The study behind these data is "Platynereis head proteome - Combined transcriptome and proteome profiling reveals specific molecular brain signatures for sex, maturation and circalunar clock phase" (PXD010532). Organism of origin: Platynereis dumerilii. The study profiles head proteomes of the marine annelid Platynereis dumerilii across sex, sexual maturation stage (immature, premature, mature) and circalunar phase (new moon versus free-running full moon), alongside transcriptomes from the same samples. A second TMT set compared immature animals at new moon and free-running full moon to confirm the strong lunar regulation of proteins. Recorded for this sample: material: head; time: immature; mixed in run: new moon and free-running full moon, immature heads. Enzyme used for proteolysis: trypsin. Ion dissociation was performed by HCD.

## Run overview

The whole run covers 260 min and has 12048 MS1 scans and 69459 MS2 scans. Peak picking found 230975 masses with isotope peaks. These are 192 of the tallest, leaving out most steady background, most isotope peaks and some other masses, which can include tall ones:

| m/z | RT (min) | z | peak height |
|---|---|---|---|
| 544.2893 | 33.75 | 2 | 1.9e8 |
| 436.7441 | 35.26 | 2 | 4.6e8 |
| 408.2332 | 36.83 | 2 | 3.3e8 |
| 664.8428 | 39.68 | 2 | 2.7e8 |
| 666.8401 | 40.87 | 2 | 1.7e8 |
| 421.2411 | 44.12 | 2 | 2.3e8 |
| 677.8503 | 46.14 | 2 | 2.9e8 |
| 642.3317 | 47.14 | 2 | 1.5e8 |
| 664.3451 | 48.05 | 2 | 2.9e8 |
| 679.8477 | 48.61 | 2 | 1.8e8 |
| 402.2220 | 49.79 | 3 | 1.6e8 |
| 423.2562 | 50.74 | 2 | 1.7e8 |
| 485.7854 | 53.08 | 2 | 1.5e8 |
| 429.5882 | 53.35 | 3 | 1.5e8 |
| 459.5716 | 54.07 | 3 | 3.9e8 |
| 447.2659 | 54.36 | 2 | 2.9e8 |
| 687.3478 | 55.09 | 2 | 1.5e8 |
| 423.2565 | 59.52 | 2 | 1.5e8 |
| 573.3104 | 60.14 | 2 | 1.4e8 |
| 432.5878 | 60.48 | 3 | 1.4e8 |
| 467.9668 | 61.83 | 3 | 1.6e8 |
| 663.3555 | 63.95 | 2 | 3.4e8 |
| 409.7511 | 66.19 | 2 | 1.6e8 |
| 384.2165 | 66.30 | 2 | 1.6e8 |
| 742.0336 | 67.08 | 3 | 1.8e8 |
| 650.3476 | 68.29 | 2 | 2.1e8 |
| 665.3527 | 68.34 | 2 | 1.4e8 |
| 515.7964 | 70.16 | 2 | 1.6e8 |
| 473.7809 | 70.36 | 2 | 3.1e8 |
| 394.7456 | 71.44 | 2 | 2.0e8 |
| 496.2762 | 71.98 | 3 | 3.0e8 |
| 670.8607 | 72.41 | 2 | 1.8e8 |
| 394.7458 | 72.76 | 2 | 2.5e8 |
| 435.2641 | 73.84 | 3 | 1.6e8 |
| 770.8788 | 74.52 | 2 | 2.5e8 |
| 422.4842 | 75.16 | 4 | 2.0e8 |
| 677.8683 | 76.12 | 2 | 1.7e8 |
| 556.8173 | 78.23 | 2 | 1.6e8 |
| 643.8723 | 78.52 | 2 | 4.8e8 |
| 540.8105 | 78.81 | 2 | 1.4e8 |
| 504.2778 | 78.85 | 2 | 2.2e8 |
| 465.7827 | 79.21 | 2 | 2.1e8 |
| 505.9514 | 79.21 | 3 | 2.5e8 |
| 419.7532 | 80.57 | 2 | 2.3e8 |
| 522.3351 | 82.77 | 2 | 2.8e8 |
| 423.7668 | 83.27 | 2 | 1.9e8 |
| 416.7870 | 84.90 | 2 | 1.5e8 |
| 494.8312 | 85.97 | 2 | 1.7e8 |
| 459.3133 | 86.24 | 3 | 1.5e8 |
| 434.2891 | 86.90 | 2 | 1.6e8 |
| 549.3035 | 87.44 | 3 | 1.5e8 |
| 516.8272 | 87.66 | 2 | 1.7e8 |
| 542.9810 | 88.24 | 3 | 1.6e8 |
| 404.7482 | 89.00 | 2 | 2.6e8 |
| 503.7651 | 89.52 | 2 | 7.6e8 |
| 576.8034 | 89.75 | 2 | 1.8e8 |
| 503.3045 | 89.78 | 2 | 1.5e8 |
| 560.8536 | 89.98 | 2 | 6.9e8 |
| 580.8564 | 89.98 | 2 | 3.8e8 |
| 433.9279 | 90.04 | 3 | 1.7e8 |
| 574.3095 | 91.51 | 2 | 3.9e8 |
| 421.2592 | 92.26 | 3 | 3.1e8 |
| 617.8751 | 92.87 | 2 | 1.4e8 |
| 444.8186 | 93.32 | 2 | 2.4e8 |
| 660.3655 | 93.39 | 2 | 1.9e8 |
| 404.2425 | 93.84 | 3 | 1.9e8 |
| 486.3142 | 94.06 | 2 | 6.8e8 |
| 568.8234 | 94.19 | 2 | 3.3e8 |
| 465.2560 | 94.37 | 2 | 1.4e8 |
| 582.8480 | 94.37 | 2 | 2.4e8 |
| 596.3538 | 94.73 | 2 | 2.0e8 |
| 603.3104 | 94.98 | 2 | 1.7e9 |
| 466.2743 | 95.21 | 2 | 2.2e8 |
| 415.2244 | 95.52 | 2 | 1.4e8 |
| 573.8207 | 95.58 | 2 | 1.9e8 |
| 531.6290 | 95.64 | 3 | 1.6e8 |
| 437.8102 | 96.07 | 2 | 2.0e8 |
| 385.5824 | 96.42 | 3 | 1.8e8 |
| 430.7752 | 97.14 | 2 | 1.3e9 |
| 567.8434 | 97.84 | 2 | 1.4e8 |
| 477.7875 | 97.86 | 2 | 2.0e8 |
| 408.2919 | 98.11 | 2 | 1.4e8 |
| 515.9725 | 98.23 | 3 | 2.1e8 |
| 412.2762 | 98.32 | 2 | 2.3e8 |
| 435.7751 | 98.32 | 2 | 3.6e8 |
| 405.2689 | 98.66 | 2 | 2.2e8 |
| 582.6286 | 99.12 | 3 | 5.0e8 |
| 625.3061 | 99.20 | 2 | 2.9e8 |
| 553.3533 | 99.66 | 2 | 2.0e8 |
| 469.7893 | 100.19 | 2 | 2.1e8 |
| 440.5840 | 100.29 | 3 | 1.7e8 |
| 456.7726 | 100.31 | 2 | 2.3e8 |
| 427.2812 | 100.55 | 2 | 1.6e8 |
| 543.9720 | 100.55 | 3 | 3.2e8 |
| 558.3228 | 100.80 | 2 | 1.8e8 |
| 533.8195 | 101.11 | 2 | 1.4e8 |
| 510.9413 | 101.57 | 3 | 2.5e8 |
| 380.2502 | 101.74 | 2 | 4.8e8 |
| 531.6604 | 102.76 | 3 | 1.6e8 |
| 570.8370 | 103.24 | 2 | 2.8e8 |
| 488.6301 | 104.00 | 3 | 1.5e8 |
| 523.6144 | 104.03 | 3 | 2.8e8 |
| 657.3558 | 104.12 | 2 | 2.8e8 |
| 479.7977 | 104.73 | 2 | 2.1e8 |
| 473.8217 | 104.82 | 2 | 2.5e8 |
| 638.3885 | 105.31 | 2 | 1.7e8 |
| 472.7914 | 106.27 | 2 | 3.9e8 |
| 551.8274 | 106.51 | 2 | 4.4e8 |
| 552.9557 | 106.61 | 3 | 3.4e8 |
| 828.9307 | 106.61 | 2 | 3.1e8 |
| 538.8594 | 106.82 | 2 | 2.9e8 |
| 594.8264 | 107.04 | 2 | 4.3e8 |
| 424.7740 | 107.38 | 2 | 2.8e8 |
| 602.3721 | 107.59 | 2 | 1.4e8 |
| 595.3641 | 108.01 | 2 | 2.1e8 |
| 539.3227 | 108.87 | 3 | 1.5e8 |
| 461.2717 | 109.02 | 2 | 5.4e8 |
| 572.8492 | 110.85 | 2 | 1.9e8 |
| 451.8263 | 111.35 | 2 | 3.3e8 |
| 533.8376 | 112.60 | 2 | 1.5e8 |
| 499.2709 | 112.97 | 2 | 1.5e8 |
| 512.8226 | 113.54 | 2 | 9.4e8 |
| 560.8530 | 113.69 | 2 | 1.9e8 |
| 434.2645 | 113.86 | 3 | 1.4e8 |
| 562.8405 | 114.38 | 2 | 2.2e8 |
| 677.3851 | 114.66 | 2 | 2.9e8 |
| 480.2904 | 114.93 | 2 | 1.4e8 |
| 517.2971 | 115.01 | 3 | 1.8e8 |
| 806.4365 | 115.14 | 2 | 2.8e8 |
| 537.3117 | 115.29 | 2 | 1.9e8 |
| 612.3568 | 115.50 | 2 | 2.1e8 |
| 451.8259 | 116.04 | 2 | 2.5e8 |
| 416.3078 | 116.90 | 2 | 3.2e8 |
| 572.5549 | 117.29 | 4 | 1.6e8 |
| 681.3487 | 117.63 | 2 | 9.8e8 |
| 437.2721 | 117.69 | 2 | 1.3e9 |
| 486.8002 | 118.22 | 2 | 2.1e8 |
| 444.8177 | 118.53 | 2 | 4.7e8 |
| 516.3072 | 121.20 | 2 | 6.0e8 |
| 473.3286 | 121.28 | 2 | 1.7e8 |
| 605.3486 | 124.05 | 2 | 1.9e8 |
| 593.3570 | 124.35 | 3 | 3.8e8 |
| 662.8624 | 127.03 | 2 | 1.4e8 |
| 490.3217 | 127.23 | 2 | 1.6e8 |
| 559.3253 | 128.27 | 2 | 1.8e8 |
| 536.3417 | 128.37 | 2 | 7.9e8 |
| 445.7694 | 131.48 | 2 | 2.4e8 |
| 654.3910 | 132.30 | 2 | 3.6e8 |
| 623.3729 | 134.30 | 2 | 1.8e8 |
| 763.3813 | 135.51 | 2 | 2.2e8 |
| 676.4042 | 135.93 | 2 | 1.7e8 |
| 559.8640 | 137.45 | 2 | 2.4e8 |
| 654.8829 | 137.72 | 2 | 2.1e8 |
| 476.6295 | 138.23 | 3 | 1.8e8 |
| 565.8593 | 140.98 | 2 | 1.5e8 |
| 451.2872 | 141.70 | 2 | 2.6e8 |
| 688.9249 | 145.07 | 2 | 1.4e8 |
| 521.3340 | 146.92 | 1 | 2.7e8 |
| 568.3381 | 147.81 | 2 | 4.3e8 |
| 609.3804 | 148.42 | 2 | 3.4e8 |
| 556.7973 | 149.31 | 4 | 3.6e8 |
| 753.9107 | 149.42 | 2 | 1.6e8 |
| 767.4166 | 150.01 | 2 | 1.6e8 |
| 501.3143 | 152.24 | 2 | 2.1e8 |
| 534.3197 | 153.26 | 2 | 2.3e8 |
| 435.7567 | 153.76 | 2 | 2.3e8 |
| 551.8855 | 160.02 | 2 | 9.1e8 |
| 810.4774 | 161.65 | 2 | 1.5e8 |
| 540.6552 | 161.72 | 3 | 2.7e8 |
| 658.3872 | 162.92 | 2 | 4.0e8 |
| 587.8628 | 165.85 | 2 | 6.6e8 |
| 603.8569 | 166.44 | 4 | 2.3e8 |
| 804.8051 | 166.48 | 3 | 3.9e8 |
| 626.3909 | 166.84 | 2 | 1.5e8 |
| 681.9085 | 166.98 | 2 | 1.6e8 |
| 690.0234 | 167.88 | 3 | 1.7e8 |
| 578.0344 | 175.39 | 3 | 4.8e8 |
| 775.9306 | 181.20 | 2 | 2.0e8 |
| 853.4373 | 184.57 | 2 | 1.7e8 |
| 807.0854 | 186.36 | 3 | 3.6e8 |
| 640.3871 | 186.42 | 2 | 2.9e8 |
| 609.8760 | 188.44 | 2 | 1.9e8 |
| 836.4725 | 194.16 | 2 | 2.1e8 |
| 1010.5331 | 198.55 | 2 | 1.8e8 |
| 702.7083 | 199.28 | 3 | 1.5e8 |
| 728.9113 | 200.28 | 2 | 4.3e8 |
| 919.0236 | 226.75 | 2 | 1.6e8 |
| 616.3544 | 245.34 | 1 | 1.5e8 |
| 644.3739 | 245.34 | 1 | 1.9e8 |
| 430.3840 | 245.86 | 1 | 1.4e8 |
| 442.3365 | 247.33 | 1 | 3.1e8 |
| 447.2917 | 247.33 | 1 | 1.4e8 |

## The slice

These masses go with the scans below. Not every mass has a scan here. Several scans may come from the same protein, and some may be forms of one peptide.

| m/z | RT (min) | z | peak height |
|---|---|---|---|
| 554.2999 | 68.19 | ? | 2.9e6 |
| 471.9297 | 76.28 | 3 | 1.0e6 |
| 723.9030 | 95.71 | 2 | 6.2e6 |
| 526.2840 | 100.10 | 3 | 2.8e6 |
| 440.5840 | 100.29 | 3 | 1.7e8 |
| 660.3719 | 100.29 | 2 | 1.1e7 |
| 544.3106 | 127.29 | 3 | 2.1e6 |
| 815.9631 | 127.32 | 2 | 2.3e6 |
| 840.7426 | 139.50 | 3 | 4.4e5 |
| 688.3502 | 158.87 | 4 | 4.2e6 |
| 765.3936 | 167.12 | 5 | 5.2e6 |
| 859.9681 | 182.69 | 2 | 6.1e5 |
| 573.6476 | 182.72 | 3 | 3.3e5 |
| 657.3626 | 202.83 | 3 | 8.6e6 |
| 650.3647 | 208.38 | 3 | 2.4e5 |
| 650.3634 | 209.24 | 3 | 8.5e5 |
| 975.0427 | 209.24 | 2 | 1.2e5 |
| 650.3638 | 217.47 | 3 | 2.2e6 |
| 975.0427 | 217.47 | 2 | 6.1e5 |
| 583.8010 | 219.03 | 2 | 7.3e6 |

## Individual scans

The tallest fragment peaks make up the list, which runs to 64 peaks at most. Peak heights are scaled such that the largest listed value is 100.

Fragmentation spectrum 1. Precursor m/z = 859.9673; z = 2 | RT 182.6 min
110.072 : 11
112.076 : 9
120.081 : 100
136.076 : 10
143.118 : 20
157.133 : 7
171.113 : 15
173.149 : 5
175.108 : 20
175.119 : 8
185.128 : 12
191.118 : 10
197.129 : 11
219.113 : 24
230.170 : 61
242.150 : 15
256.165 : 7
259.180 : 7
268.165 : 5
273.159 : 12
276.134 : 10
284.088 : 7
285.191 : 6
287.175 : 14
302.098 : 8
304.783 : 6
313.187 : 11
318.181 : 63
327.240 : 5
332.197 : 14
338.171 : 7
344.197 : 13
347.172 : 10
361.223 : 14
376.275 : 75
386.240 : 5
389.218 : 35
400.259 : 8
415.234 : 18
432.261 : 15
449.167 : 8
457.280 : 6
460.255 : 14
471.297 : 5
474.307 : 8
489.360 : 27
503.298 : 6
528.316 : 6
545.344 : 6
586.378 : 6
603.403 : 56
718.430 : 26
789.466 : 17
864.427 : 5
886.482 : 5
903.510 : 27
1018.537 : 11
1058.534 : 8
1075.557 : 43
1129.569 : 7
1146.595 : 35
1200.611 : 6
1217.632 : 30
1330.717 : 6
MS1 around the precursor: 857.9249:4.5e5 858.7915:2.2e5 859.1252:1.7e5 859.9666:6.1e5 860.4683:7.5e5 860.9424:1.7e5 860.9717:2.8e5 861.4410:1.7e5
Likeliest peptide: GIFALAAGDNADNLK[+229.1629] (confidence 99%)
Peak assignments: 120.081 (imm. F); 143.118 (a2); 157.133 (int. AL-CO); 171.113 (b2); 185.128 (int. AL); 191.118 (int. FA-CO); 219.113 (int. FA); 230.170 (whole tag); 256.165 (int. ALA); 313.187 (int. LAAG); 318.181 (b3); 332.197 (int. IFA); 361.223 (a4); 376.275 (y1); 389.218 (b4); 489.360 (y2); 586.378 (y3-NH3); 603.403 (y3); 718.430 (y4); 789.466 (y5); 886.482 (y6-NH3); 903.510 (y6); 1018.537 (y7); 1058.534 (y8-NH3); 1075.557 (y8); 1129.569 (y9-NH3); 1146.595 (y9); 1200.611 (y10-NH3); 1217.632 (y10); 1330.717 (y11)

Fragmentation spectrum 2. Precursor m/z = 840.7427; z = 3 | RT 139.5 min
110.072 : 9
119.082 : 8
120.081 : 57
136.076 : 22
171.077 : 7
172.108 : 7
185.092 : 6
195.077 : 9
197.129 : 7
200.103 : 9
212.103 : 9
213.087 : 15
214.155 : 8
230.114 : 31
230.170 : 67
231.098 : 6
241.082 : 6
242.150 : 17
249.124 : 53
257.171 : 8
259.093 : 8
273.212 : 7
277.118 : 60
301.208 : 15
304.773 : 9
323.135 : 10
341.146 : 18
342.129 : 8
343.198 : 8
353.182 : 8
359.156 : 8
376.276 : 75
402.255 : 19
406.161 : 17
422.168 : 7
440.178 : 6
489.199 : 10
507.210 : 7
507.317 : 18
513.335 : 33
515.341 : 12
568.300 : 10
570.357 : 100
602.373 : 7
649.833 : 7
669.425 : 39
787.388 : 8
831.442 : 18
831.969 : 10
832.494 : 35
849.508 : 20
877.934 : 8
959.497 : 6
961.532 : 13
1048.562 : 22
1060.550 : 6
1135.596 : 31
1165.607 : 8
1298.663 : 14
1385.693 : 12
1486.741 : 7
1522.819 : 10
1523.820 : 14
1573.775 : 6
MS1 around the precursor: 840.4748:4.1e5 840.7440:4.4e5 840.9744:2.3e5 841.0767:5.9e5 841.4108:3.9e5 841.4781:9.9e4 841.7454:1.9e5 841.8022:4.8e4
Likeliest peptide: FEETQIQASTSYSSEYVGHK[+229.1629] (confidence 99%)
Peak assignments: 110.072 (imm. H); 120.081 (imm. F); 136.076 (imm. Y); 172.108 (int. QA-CO); 200.103 (int. QA); 212.103 (int. TQ-H2O); 213.087 (int. ET-H2O); 214.155 (int. QI-CO); 230.114 (int. TQ); 230.170 (whole tag); 231.098 (int. ET); 241.082 (int. EE-H2O); 242.150 (int. QI); 249.124 (a2); 257.171 (y2 2+); 259.093 (int. EE); 277.118 (b2); 341.146 (int. ETQ-H2O); 343.198 (int. TQI); 359.156 (int. ETQ); 376.276 (y1); 406.161 (b3); 489.199 (b4-H2O); 507.210 (b4); 513.335 (y2); 568.300 (y8 2+); 570.357 (y3); 649.833 (y9 2+); 669.425 (y4); 787.388 (y12 2+); 832.494 (y5); 877.934 (y14-H2O 2+); 961.532 (y6); 1048.562 (y7); 1135.596 (y8); 1298.663 (y9); 1385.693 (y10); 1486.741 (y11); 1573.775 (y12)

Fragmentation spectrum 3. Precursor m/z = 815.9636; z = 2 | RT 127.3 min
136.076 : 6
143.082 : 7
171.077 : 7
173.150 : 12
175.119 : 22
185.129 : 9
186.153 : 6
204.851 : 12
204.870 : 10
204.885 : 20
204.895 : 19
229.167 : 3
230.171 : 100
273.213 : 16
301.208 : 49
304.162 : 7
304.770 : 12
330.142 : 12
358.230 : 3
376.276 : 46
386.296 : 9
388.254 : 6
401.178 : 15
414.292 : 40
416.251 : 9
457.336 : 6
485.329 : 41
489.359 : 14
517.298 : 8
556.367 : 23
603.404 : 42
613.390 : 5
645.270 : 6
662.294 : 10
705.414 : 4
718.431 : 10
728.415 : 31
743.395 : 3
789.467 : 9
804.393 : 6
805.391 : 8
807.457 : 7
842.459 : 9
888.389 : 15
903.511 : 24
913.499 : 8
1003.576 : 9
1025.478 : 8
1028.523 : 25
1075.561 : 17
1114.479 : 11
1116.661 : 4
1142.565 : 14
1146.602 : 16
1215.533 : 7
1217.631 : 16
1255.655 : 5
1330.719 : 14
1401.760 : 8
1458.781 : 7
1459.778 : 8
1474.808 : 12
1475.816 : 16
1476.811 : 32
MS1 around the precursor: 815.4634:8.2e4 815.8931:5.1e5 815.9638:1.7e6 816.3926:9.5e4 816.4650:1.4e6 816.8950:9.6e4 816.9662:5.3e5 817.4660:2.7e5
Relative to scan 1, this peptide measures about 88.01 Da lighter. The peaks in common include scan 1's y3, y4, y5, y6, y8, y9, y10 and y11. Shifted by that mass: scan 1's b4 to 301.208 (b1 here).
Likeliest peptide: [+229.1629]-ALAAGDNADNLK[+229.1629] (confidence 99%)
Peak assignments: 143.082 (int. AA); 185.129 (int. LA); 230.171 (whole tag); 273.213 (a1); 301.208 (b1); 376.276 (y1); 386.296 (a2); 414.292 (b2); 457.336 (a3); 485.329 (b3); 489.359 (y2); 556.367 (b4); 603.404 (y3); 613.390 (b5); 718.431 (y4); 728.415 (b6); 789.467 (y5); 807.457 (precursor-NH3 2+); 842.459 (b7); 903.511 (y6); 913.499 (b8); 1028.523 (b9); 1075.561 (y8); 1142.565 (b10); 1146.602 (y9); 1217.631 (y10); 1255.655 (b11); 1330.719 (y11)

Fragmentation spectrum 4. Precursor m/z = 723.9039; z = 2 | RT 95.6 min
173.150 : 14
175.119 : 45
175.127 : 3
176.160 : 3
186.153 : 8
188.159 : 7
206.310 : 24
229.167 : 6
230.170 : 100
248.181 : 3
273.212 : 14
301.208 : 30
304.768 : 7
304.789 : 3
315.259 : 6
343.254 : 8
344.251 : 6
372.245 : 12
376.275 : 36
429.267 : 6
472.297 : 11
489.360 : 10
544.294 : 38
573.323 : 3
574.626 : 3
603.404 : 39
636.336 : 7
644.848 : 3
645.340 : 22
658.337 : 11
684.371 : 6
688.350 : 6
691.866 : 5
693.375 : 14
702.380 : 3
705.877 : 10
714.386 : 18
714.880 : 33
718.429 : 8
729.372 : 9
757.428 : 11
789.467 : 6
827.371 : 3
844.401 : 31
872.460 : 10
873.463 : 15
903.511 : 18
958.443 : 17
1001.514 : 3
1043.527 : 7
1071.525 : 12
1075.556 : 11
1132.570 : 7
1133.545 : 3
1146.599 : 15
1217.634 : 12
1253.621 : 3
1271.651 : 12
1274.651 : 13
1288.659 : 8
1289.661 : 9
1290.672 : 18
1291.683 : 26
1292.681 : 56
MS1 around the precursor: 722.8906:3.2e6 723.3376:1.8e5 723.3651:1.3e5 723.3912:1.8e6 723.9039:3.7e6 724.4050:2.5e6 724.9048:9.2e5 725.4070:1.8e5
Compared with scan 3, this peptide measures about 184.12 Da lighter. Recurring here: scan 3's y1, y2, y3, y4, y5, y6, y8 and y9. Shifted by that mass: that scan's b4 to 372.245 (b2 here), b5 to 429.267 (b3 here), b6 to 544.294 (b4 here), b7 to 658.337 (b5 here), b8 to 729.372 (b6 here).
Likeliest peptide: [+229.1629]-AAGDNADNLK[+229.1629] (confidence 99%)
Peak assignments: 230.170 (whole tag); 273.212 (a1); 301.208 (b1); 344.251 (a2); 372.245 (b2); 376.275 (y1); 429.267 (b3); 489.360 (y2); 544.294 (b4); 603.404 (y3); 658.337 (b5); 718.429 (y4); 729.372 (b6); 789.467 (y5); 827.371 (b7-NH3); 844.401 (b7); 903.511 (y6); 958.443 (b8); 1001.514 (y7-NH3); 1043.527 (a9); 1071.525 (b9); 1075.556 (y8); 1146.599 (y9)

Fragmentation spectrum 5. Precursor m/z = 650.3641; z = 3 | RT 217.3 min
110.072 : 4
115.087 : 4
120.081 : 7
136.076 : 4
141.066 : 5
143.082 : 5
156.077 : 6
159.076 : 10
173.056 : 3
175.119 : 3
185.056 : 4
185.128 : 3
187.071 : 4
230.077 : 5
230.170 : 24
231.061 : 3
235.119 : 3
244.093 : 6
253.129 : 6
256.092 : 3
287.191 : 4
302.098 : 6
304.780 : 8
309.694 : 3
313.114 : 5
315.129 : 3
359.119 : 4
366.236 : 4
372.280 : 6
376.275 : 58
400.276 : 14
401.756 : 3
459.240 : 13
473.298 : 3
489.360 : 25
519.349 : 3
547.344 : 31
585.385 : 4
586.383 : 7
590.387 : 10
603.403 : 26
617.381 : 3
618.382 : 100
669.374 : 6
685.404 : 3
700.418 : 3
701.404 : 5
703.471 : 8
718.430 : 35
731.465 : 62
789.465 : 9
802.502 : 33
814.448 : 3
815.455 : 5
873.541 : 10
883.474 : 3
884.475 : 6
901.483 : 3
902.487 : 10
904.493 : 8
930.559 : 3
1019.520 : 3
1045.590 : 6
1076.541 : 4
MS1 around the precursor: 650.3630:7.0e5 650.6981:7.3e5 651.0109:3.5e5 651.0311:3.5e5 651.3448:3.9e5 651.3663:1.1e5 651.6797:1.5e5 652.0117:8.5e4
Compared with scan 1, this peptide measures about 230.15 Da heavier. The peaks in common include that scan's y1, y2, y3, y4 and y5.
Likeliest peptide: [+229.1629]-GIFALAAGDN[+0.9840]ADNLK[+229.1629] (confidence 99%)
Peak assignments: 115.087 (int. AA-CO); 120.081 (imm. F); 143.082 (int. AA); 159.076 (int. N[+0.9840]A-CO); 173.056 (int. GD); 185.128 (int. AL); 187.071 (int. N[+0.9840]A); 230.077 (int. DN); 230.170 (whole tag); 231.061 (int. DN[+0.9840]); 244.093 (int. AGD); 287.191 (b1); 302.098 (int. DN[+0.9840]A); 315.129 (int. AAGD); 359.119 (int. AGDN[+0.9840]); 372.280 (a2); 376.275 (y1); 400.276 (b2); 489.360 (y2); 519.349 (a3); 547.344 (b3); 590.387 (a4); 603.403 (y3); 618.382 (b4); 700.418 (y4-H2O); 701.404 (y4-NH3); 703.471 (a5); 718.430 (y4); 731.465 (b5); 789.465 (y5); 802.502 (b6); 873.541 (b7); 904.493 (y6); 930.559 (b8); 1019.520 (y7); 1045.590 (b9); 1076.541 (y8)

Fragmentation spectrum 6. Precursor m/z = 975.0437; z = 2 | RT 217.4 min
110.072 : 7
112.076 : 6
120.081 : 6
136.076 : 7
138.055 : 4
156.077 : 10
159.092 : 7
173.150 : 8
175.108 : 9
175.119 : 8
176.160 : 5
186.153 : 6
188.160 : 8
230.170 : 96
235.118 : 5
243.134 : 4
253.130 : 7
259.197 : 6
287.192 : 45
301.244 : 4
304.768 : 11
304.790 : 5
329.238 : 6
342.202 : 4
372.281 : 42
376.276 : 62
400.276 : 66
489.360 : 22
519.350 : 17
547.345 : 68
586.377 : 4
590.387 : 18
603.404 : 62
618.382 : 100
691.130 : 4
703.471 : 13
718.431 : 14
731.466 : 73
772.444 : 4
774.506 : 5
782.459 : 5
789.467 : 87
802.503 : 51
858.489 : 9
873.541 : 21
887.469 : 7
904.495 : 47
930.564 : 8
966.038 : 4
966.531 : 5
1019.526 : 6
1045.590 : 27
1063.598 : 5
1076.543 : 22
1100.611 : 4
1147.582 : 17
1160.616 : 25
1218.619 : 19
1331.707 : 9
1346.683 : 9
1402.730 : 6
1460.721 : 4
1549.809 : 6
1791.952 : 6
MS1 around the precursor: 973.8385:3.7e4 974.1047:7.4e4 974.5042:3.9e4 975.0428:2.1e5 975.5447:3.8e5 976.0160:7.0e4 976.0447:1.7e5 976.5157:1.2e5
The same neutral mass as scan 5, in a different charge state and at about the same time. Shared peaks include scan 5's y1, y2, y3, y4, y5, y6, y7 and y8.
Likeliest peptide: [+229.1629]-GIFALAAGDN[+0.9840]ADNLK[+229.1629] (confidence 99%)
Peak assignments: 120.081 (imm. F); 230.170 (whole tag); 259.197 (a1); 287.192 (b1); 372.281 (a2); 376.276 (y1); 400.276 (b2); 489.360 (y2); 519.350 (a3); 547.345 (b3); 586.377 (y3-NH3); 590.387 (a4); 603.404 (y3); 618.382 (b4); 703.471 (a5); 718.431 (y4); 731.466 (b5); 772.444 (y5-NH3); 774.506 (a6); 789.467 (y5); 802.503 (b6); 873.541 (b7); 887.469 (y6-NH3); 904.495 (y6); 930.564 (b8); 966.038 (precursor-H2O 2+); 966.531 (precursor-NH3 2+); 1019.526 (y7); 1045.590 (b9); 1076.543 (y8); 1147.582 (y9); 1160.616 (b10); 1218.619 (y10); 1331.707 (y11); 1346.683 (b12); 1402.730 (y12); 1460.721 (b13); 1549.809 (y13)

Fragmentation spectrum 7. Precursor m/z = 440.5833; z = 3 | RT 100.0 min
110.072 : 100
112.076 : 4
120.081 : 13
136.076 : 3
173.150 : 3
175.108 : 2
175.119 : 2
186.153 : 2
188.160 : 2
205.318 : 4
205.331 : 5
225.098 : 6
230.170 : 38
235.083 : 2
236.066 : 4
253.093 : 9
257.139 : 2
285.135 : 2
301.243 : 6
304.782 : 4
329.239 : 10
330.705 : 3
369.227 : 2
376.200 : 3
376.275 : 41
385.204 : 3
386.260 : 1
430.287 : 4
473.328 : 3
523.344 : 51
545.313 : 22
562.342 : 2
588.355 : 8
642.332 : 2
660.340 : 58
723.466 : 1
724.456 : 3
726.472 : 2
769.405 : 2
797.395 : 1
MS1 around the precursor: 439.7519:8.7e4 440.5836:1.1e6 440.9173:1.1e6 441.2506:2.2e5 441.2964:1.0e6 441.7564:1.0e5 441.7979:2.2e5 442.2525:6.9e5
Likeliest peptide: [+229.1629]-VTDDHFK[+229.1629] (confidence 90%)
Peak assignments: 110.072 (imm. H); 120.081 (imm. F); 225.098 (int. DH-CO); 230.170 (whole tag); 253.093 (int. DH); 257.139 (int. HF-CO); 285.135 (int. HF); 301.243 (a1); 329.239 (b1); 330.705 (y3 2+); 376.275 (y1); 430.287 (b2); 523.344 (y2); 545.313 (b3); 642.332 (b4-H2O); 660.340 (b4); 769.405 (a5); 797.395 (b5)

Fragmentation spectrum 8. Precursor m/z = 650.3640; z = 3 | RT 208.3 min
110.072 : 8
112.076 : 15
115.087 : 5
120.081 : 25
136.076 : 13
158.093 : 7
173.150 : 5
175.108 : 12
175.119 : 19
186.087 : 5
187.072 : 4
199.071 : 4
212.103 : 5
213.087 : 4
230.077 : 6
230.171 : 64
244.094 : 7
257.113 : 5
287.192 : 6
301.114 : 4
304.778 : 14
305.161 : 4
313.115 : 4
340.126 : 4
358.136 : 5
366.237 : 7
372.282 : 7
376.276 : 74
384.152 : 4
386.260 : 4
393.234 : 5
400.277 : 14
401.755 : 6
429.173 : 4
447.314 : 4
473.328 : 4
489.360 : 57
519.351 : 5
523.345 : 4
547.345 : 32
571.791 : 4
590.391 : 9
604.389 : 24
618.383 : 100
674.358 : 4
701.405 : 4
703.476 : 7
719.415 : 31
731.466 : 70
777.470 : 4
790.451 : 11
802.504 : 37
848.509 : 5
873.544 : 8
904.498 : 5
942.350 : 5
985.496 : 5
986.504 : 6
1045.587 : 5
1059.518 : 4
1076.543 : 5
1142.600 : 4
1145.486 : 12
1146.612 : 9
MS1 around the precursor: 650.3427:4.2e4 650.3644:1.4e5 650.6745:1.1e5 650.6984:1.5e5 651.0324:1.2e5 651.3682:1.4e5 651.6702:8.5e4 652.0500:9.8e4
The same precursor as scan 5, but 9 min earlier. A modification may sit on another residue here, which would move the fragments between the two sites. Recurring here: that scan's b5, b6, b7, b9, y1, y2, y6 and y8.
Likeliest peptide: [+229.1629]-GIFALAAGDNADN[+0.9840]LK[+229.1629] (confidence 99%)
Peak assignments: 120.081 (imm. F); 158.093 (int. NA-CO); 186.087 (int. NA); 187.072 (int. AD); 230.077 (int. DN); 230.171 (whole tag); 244.094 (int. AGD); 287.192 (b1); 301.114 (int. DNA); 358.136 (int. AGDN); 372.282 (a2); 376.276 (y1); 400.277 (b2); 489.360 (y2); 519.351 (a3); 547.345 (b3); 590.391 (a4); 604.389 (y3); 618.383 (b4); 701.405 (y4-H2O); 703.476 (a5); 719.415 (y4); 731.466 (b5); 790.451 (y5); 802.504 (b6); 873.544 (b7); 904.498 (y6); 1045.587 (b9); 1059.518 (y8-NH3); 1076.543 (y8); 1142.600 (b10-NH3)

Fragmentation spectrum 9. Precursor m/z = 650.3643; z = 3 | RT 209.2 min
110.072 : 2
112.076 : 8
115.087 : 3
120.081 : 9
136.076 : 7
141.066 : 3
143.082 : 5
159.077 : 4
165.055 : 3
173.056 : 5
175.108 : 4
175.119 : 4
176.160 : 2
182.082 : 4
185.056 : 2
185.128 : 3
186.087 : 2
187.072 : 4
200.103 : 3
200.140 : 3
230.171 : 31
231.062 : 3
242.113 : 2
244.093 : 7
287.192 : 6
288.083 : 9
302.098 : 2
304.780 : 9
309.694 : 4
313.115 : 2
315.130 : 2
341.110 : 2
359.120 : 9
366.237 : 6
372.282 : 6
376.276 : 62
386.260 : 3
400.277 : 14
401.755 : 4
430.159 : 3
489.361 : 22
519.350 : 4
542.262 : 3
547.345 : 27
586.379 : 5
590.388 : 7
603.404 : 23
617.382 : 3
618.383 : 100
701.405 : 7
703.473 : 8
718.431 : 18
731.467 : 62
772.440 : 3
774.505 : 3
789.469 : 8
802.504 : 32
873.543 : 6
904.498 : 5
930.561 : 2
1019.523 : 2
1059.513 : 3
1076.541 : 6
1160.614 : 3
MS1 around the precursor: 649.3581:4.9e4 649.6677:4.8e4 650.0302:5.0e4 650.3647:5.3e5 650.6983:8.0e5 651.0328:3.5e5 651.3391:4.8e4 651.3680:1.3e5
The same precursor as scan 5, but 8 min earlier. The peaks in common include that scan's y1, y2, y3, y4, y5, y6, y7 and y8.
Likeliest peptide: [+229.1629]-GIFALAAGDN[+0.9840]ADNLK[+229.1629] (confidence 99%)
Peak assignments: 115.087 (int. AA-CO); 120.081 (imm. F); 143.082 (int. AA); 159.077 (int. N[+0.9840]A-CO); 173.056 (int. GD); 185.128 (int. AL); 187.072 (int. N[+0.9840]A); 200.103 (int. AAG); 230.171 (whole tag); 231.062 (int. DN[+0.9840]); 244.093 (int. AGD); 287.192 (b1); 288.083 (int. GDN[+0.9840]); 302.098 (int. DN[+0.9840]A); 315.130 (int. AAGD); 359.120 (int. AGDN[+0.9840]); 372.282 (a2); 376.276 (y1); 400.277 (b2); 489.361 (y2); 519.350 (a3); 547.345 (b3); 586.379 (y3-NH3); 590.388 (a4); 603.404 (y3); 618.383 (b4); 701.405 (y4-NH3); 703.473 (a5); 718.431 (y4); 731.467 (b5); 772.440 (y5-NH3); 774.505 (a6); 789.469 (y5); 802.504 (b6); 873.543 (b7); 904.498 (y6); 930.561 (b8); 1019.523 (y7); 1059.513 (y8-NH3); 1076.541 (y8); 1160.614 (b10)

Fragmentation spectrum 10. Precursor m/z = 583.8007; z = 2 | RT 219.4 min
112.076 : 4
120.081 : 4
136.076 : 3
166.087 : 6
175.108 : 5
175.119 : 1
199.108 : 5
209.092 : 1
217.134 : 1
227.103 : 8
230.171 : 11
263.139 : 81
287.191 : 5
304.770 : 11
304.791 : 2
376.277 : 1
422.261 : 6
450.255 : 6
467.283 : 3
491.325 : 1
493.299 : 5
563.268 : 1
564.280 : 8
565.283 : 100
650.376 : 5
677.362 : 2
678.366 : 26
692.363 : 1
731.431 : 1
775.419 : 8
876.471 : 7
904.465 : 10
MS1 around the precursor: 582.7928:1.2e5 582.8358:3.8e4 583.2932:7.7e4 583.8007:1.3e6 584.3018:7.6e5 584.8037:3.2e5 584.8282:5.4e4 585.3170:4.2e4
Likeliest peptide: [+229.1629]-GYDIPEPF (confidence 99%)
Peak assignments: 120.081 (imm. F); 136.076 (imm. Y); 166.087 (y1); 199.108 (int. PE-CO); 209.092 (int. PE-H2O); 227.103 (int. PE); 230.171 (whole tag); 263.139 (y2); 287.191 (b1); 422.261 (a2); 450.255 (b2); 565.283 (b3); 650.376 (a4); 678.366 (b4); 775.419 (b5); 876.471 (a6); 904.465 (b6)

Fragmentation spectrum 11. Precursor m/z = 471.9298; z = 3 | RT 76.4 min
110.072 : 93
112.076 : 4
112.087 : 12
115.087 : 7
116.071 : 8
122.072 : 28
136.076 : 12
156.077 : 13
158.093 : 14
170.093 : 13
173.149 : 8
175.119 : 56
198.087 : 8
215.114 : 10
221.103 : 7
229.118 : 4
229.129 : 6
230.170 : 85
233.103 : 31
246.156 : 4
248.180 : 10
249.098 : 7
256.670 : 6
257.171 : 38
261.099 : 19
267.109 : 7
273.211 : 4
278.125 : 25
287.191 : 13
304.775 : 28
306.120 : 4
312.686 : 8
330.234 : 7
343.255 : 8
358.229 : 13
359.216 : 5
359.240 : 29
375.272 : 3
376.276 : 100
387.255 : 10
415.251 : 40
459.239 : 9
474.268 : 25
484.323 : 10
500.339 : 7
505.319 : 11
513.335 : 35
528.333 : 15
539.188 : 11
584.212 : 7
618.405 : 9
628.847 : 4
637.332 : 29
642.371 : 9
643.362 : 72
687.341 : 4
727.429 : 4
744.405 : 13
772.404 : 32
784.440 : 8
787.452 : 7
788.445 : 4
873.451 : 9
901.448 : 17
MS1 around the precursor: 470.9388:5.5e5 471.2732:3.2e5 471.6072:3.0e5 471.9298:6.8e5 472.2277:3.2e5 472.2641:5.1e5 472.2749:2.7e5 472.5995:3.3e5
Likeliest peptide: [+229.1629]-GQLDEEHK[+229.1629] (confidence 99%)
Peak assignments: 110.072 (imm. H); 229.118 (int. LD); 230.170 (whole tag); 249.098 (int. EH-H2O); 257.171 (y2 2+); 267.109 (int. EH); 287.191 (b1); 312.686 (y3-H2O 2+); 376.276 (y1); 387.255 (a2); 415.251 (b2); 500.339 (a3); 513.335 (y2); 528.333 (b3); 642.371 (y3); 643.362 (b4); 744.405 (a5); 772.404 (b5); 873.451 (a6); 901.448 (b6)

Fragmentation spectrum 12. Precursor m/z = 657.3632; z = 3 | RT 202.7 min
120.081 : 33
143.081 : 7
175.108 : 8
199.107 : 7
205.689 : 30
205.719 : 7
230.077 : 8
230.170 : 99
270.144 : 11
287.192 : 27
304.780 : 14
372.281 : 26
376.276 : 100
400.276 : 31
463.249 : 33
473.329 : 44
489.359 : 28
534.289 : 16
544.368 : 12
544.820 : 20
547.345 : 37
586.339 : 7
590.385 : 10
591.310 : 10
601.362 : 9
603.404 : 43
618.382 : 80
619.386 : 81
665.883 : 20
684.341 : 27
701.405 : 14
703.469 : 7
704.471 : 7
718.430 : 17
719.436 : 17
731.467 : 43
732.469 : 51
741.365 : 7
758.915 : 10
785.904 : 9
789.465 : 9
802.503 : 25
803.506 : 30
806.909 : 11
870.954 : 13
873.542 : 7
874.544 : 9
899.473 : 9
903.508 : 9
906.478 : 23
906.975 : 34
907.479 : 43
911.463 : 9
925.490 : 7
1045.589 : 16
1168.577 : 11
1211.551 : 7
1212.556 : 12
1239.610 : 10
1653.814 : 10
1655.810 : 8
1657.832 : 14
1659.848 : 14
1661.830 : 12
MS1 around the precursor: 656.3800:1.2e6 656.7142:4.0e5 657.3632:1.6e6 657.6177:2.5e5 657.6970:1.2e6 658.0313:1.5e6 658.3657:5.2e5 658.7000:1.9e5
Likeliest peptide: none found

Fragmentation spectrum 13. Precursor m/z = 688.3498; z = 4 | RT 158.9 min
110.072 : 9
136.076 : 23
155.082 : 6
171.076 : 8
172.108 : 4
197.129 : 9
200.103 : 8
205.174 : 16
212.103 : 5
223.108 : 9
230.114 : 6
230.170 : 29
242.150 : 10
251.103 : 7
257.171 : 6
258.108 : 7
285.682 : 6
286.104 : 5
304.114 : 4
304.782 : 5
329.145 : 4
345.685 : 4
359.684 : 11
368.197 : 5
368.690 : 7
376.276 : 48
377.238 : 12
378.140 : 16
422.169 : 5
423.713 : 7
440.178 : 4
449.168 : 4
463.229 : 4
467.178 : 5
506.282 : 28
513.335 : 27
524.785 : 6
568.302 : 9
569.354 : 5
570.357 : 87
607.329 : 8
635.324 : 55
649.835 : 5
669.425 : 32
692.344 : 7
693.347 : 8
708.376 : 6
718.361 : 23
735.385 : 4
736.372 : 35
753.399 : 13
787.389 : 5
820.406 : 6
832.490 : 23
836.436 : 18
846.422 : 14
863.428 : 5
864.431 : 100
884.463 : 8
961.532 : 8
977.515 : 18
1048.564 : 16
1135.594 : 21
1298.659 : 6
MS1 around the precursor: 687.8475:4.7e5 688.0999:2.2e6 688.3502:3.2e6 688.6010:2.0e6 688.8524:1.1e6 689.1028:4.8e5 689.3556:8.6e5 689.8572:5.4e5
Likeliest peptide: [+229.1629]-FEETQIQASTSYSSEYVGHK[+229.1629] isolated at M+1 (confidence 99%)
Peak assignments: 110.072 (imm. H); 136.076 (imm. Y); 172.108 (int. QA-CO); 200.103 (int. QA); 212.103 (int. TQ-H2O); 223.108 (int. SY-CO); 230.114 (int. TQ); 230.170 (whole tag); 242.150 (int. QI); 251.103 (int. SY); 257.171 (y2 2+); 285.682 (y3 2+); 286.104 (int. SSE-H2O); 304.114 (int. SSE); 376.276 (y1); 377.238 (b1); 467.178 (int. YSSE); 506.282 (b2); 513.335 (y2); 524.785 (y7 2+); 568.302 (y8 2+); 570.357 (y3); 607.329 (a3); 635.324 (b3); 649.835 (y9 2+); 669.425 (y4); 693.347 (y10 2+); 708.376 (a4); 718.361 (b4-H2O); 736.372 (b4); 787.389 (y12 2+); 832.490 (y5); 836.436 (a5); 846.422 (b5-H2O); 864.431 (b5); 961.532 (y6); 977.515 (b6); 1048.564 (y7); 1135.594 (y8); 1298.659 (y9)

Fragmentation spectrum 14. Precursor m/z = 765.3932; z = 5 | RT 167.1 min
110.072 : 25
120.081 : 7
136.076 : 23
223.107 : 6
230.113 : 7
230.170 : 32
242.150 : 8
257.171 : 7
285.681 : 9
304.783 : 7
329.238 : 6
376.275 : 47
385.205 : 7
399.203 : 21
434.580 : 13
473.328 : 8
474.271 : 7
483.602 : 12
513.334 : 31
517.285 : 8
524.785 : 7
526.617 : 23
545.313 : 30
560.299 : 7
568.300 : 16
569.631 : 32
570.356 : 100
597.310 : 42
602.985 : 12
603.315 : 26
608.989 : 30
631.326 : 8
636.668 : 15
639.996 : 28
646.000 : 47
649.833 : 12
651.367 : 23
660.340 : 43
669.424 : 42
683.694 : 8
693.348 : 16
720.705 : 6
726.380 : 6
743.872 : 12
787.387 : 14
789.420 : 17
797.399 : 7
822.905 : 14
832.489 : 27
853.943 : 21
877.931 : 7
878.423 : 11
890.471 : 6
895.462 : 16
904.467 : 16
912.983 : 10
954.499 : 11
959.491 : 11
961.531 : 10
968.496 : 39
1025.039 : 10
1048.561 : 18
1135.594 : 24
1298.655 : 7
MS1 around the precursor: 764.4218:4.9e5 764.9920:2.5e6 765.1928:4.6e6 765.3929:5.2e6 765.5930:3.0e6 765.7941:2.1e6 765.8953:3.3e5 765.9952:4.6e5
Likeliest peptide: [+229.1629]-VTDDHFK[+229.1629]FEETQIQASTSYSSEYVGHK[+229.1629] isolated at M+2 (confidence 98%)
Peak assignments: 110.072 (imm. H); 120.081 (imm. F); 136.076 (imm. Y); 230.113 (int. TQ); 230.170 (whole tag); 242.150 (int. QI); 257.171 (y2 2+); 285.681 (y3 2+); 329.238 (b1); 376.275 (y1); 399.203 (b5 2+); 434.580 (b7 3+); 483.602 (b8 3+); 513.334 (y2); 524.785 (y7 2+); 526.617 (b9 3+); 545.313 (b3); 568.300 (y8 2+); 569.631 (b10 3+); 570.356 (y3); 603.315 (b11 3+); 646.000 (b12 3+); 649.833 (y9 2+); 651.367 (b7 2+); 660.340 (b4); 669.424 (y4); 683.694 (b13 3+); 693.348 (y10 2+); 726.380 (b14 3+); 743.872 (y11 2+); 787.387 (y12 2+); 789.420 (b9 2+); 797.399 (b5); 822.905 (y13 2+); 832.489 (y5); 853.943 (b10 2+); 877.931 (y14-H2O 2+); 878.423 (y14-NH3 2+); 895.462 (b11-H2O 2+); 904.467 (b11 2+); 959.491 (b12-H2O 2+); 961.531 (y6); 968.496 (b12 2+); 1025.039 (b13 2+); 1048.561 (y7); 1135.594 (y8); 1298.655 (y9)

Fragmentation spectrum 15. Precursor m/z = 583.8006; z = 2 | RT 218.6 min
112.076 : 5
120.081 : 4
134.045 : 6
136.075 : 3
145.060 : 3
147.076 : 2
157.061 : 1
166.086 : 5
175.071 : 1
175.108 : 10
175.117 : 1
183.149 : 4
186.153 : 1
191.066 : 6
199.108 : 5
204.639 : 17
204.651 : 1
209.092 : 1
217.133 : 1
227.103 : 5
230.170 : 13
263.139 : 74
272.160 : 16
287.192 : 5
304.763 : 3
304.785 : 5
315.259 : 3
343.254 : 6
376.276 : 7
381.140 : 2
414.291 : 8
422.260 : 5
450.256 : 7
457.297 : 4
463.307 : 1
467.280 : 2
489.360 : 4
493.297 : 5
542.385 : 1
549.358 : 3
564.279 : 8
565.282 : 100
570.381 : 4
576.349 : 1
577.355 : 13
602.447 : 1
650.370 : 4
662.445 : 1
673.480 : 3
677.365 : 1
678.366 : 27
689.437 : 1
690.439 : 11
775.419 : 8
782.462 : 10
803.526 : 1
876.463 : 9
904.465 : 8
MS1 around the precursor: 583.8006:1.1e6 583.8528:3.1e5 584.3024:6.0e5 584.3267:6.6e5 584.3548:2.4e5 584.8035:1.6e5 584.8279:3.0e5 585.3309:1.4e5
Same precursor as scan 10. Recurring here: scan 10's b1, b2, b3, b4, b5, b6, y1 and y2.
Likeliest peptide: [+229.1629]-GYDIPEPF (confidence 99%)
Peak assignments: 120.081 (imm. F); 136.075 (imm. Y); 166.086 (y1); 199.108 (int. PE-CO); 209.092 (int. PE-H2O); 227.103 (int. PE); 230.170 (whole tag); 263.139 (y2); 287.192 (b1); 422.260 (a2); 450.256 (b2); 565.282 (b3); 650.370 (a4); 678.366 (b4); 775.419 (b5); 876.463 (a6); 904.465 (b6)

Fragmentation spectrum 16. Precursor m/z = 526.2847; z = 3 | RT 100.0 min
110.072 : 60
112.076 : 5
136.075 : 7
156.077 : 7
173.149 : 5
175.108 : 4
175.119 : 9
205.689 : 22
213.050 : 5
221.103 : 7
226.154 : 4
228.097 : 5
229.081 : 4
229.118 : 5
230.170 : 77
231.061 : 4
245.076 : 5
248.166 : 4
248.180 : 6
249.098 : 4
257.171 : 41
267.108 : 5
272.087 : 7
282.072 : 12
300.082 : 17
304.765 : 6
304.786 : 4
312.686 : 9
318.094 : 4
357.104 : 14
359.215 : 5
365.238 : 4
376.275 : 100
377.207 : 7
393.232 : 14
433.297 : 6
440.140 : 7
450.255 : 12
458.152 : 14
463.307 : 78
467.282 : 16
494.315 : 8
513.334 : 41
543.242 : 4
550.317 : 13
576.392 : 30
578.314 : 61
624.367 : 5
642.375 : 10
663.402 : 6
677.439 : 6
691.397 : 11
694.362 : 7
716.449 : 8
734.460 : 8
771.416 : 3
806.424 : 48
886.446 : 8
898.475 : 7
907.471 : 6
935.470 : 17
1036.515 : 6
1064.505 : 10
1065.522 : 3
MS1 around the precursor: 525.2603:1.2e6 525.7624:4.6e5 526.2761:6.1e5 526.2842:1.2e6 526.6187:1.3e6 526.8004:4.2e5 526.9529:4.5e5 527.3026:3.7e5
Against scan 11, this peptide measures about 163.06 Da heavier. Recurring here: that scan's y1, y2, y2 2+ and y3. Shifted by that mass: that scan's b1 to 450.255 (b2 here), b2 to 578.314 (b3 here), b3 to 691.397 (b4 here), b4 to 806.424 (b5 here), b5 to 935.470 (b6 here).
Likeliest peptide: [+229.1629]-YGQLDEEHK[+229.1629] (confidence 99%)
Peak assignments: 110.072 (imm. H); 136.075 (imm. Y); 229.118 (int. LD); 230.170 (whole tag); 245.076 (int. DE); 249.098 (int. EH-H2O); 257.171 (y2 2+); 267.108 (int. EH); 312.686 (y3-H2O 2+); 365.238 (a1); 376.275 (y1); 377.207 (y4-H2O 2+); 393.232 (b1); 450.255 (b2); 513.334 (y2); 550.317 (a3); 578.314 (b3); 624.367 (y3-H2O); 642.375 (y3); 663.402 (a4); 691.397 (b4); 771.416 (y4); 806.424 (b5); 886.446 (y5); 907.471 (a6); 935.470 (b6); 1036.515 (a7); 1064.505 (b7)

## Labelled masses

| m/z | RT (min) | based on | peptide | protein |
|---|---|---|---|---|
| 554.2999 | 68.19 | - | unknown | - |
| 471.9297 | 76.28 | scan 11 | [+229.1629]-GQLDEEHK[+229.1629] | Myohemerythrin (A0A411F675) |
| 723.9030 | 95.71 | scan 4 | [+229.1629]-AAGDNADNLK[+229.1629] | Myohemerythrin (A0A411F675) |
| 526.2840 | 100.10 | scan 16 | [+229.1629]-YGQLDEEHK[+229.1629] | Myohemerythrin (A0A411F675) |
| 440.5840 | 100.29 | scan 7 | [+229.1629]-VTDDHFK[+229.1629] | Myohemerythrin (A0A411F675) |
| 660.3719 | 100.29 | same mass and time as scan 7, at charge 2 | [+229.1629]-VTDDHFK[+229.1629] | Myohemerythrin (A0A411F675) |
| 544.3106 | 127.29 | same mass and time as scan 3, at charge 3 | [+229.1629]-ALAAGDNADNLK[+229.1629] | Myohemerythrin (A0A411F675) |
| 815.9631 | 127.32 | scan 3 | [+229.1629]-ALAAGDNADNLK[+229.1629] | Myohemerythrin (A0A411F675) |
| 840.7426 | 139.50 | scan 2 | FEETQIQASTSYSSEYVGHK[+229.1629] | Myohemerythrin (A0A411F675) |
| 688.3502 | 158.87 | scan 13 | [+229.1629]-FEETQIQASTSYSSEYVGHK[+229.1629] isolated at M+1 | Myohemerythrin (A0A411F675) |
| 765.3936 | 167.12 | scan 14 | [+229.1629]-VTDDHFK[+229.1629]FEETQIQASTSYSSEYVGHK[+229.1629] isolated at M+2 | Myohemerythrin (A0A411F675) |
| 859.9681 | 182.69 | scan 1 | GIFALAAGDNADNLK[+229.1629] | Myohemerythrin (A0A411F675) |
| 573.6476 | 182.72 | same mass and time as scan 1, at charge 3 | GIFALAAGDNADNLK[+229.1629] | Myohemerythrin (A0A411F675) |
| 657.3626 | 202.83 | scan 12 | unknown | - |
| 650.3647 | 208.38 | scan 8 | [+229.1629]-GIFALAAGDNADN[+0.9840]LK[+229.1629] | Myohemerythrin (A0A411F675) |
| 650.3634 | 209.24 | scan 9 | [+229.1629]-GIFALAAGDN[+0.9840]ADNLK[+229.1629] | Myohemerythrin (A0A411F675) |
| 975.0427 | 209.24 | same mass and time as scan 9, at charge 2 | [+229.1629]-GIFALAAGDN[+0.9840]ADNLK[+229.1629] | Myohemerythrin (A0A411F675) |
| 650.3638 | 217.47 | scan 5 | [+229.1629]-GIFALAAGDN[+0.9840]ADNLK[+229.1629] | Myohemerythrin (A0A411F675) |
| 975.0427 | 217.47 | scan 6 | [+229.1629]-GIFALAAGDN[+0.9840]ADNLK[+229.1629] | Myohemerythrin (A0A411F675) |
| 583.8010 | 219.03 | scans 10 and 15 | [+229.1629]-GYDIPEPF | Myohemerythrin (A0A411F675) |

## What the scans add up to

- Scans 1, 2, 3, 4, 5, 6, 7, 8, 9, 10, 11, 13, 14, 15 and 16: 9 peptides of Myohemerythrin (A0A411F675, Platynereis dumerilii). These scans cover residues 2-9, 19-27, 32-46 and 51-77 of its 126 residues.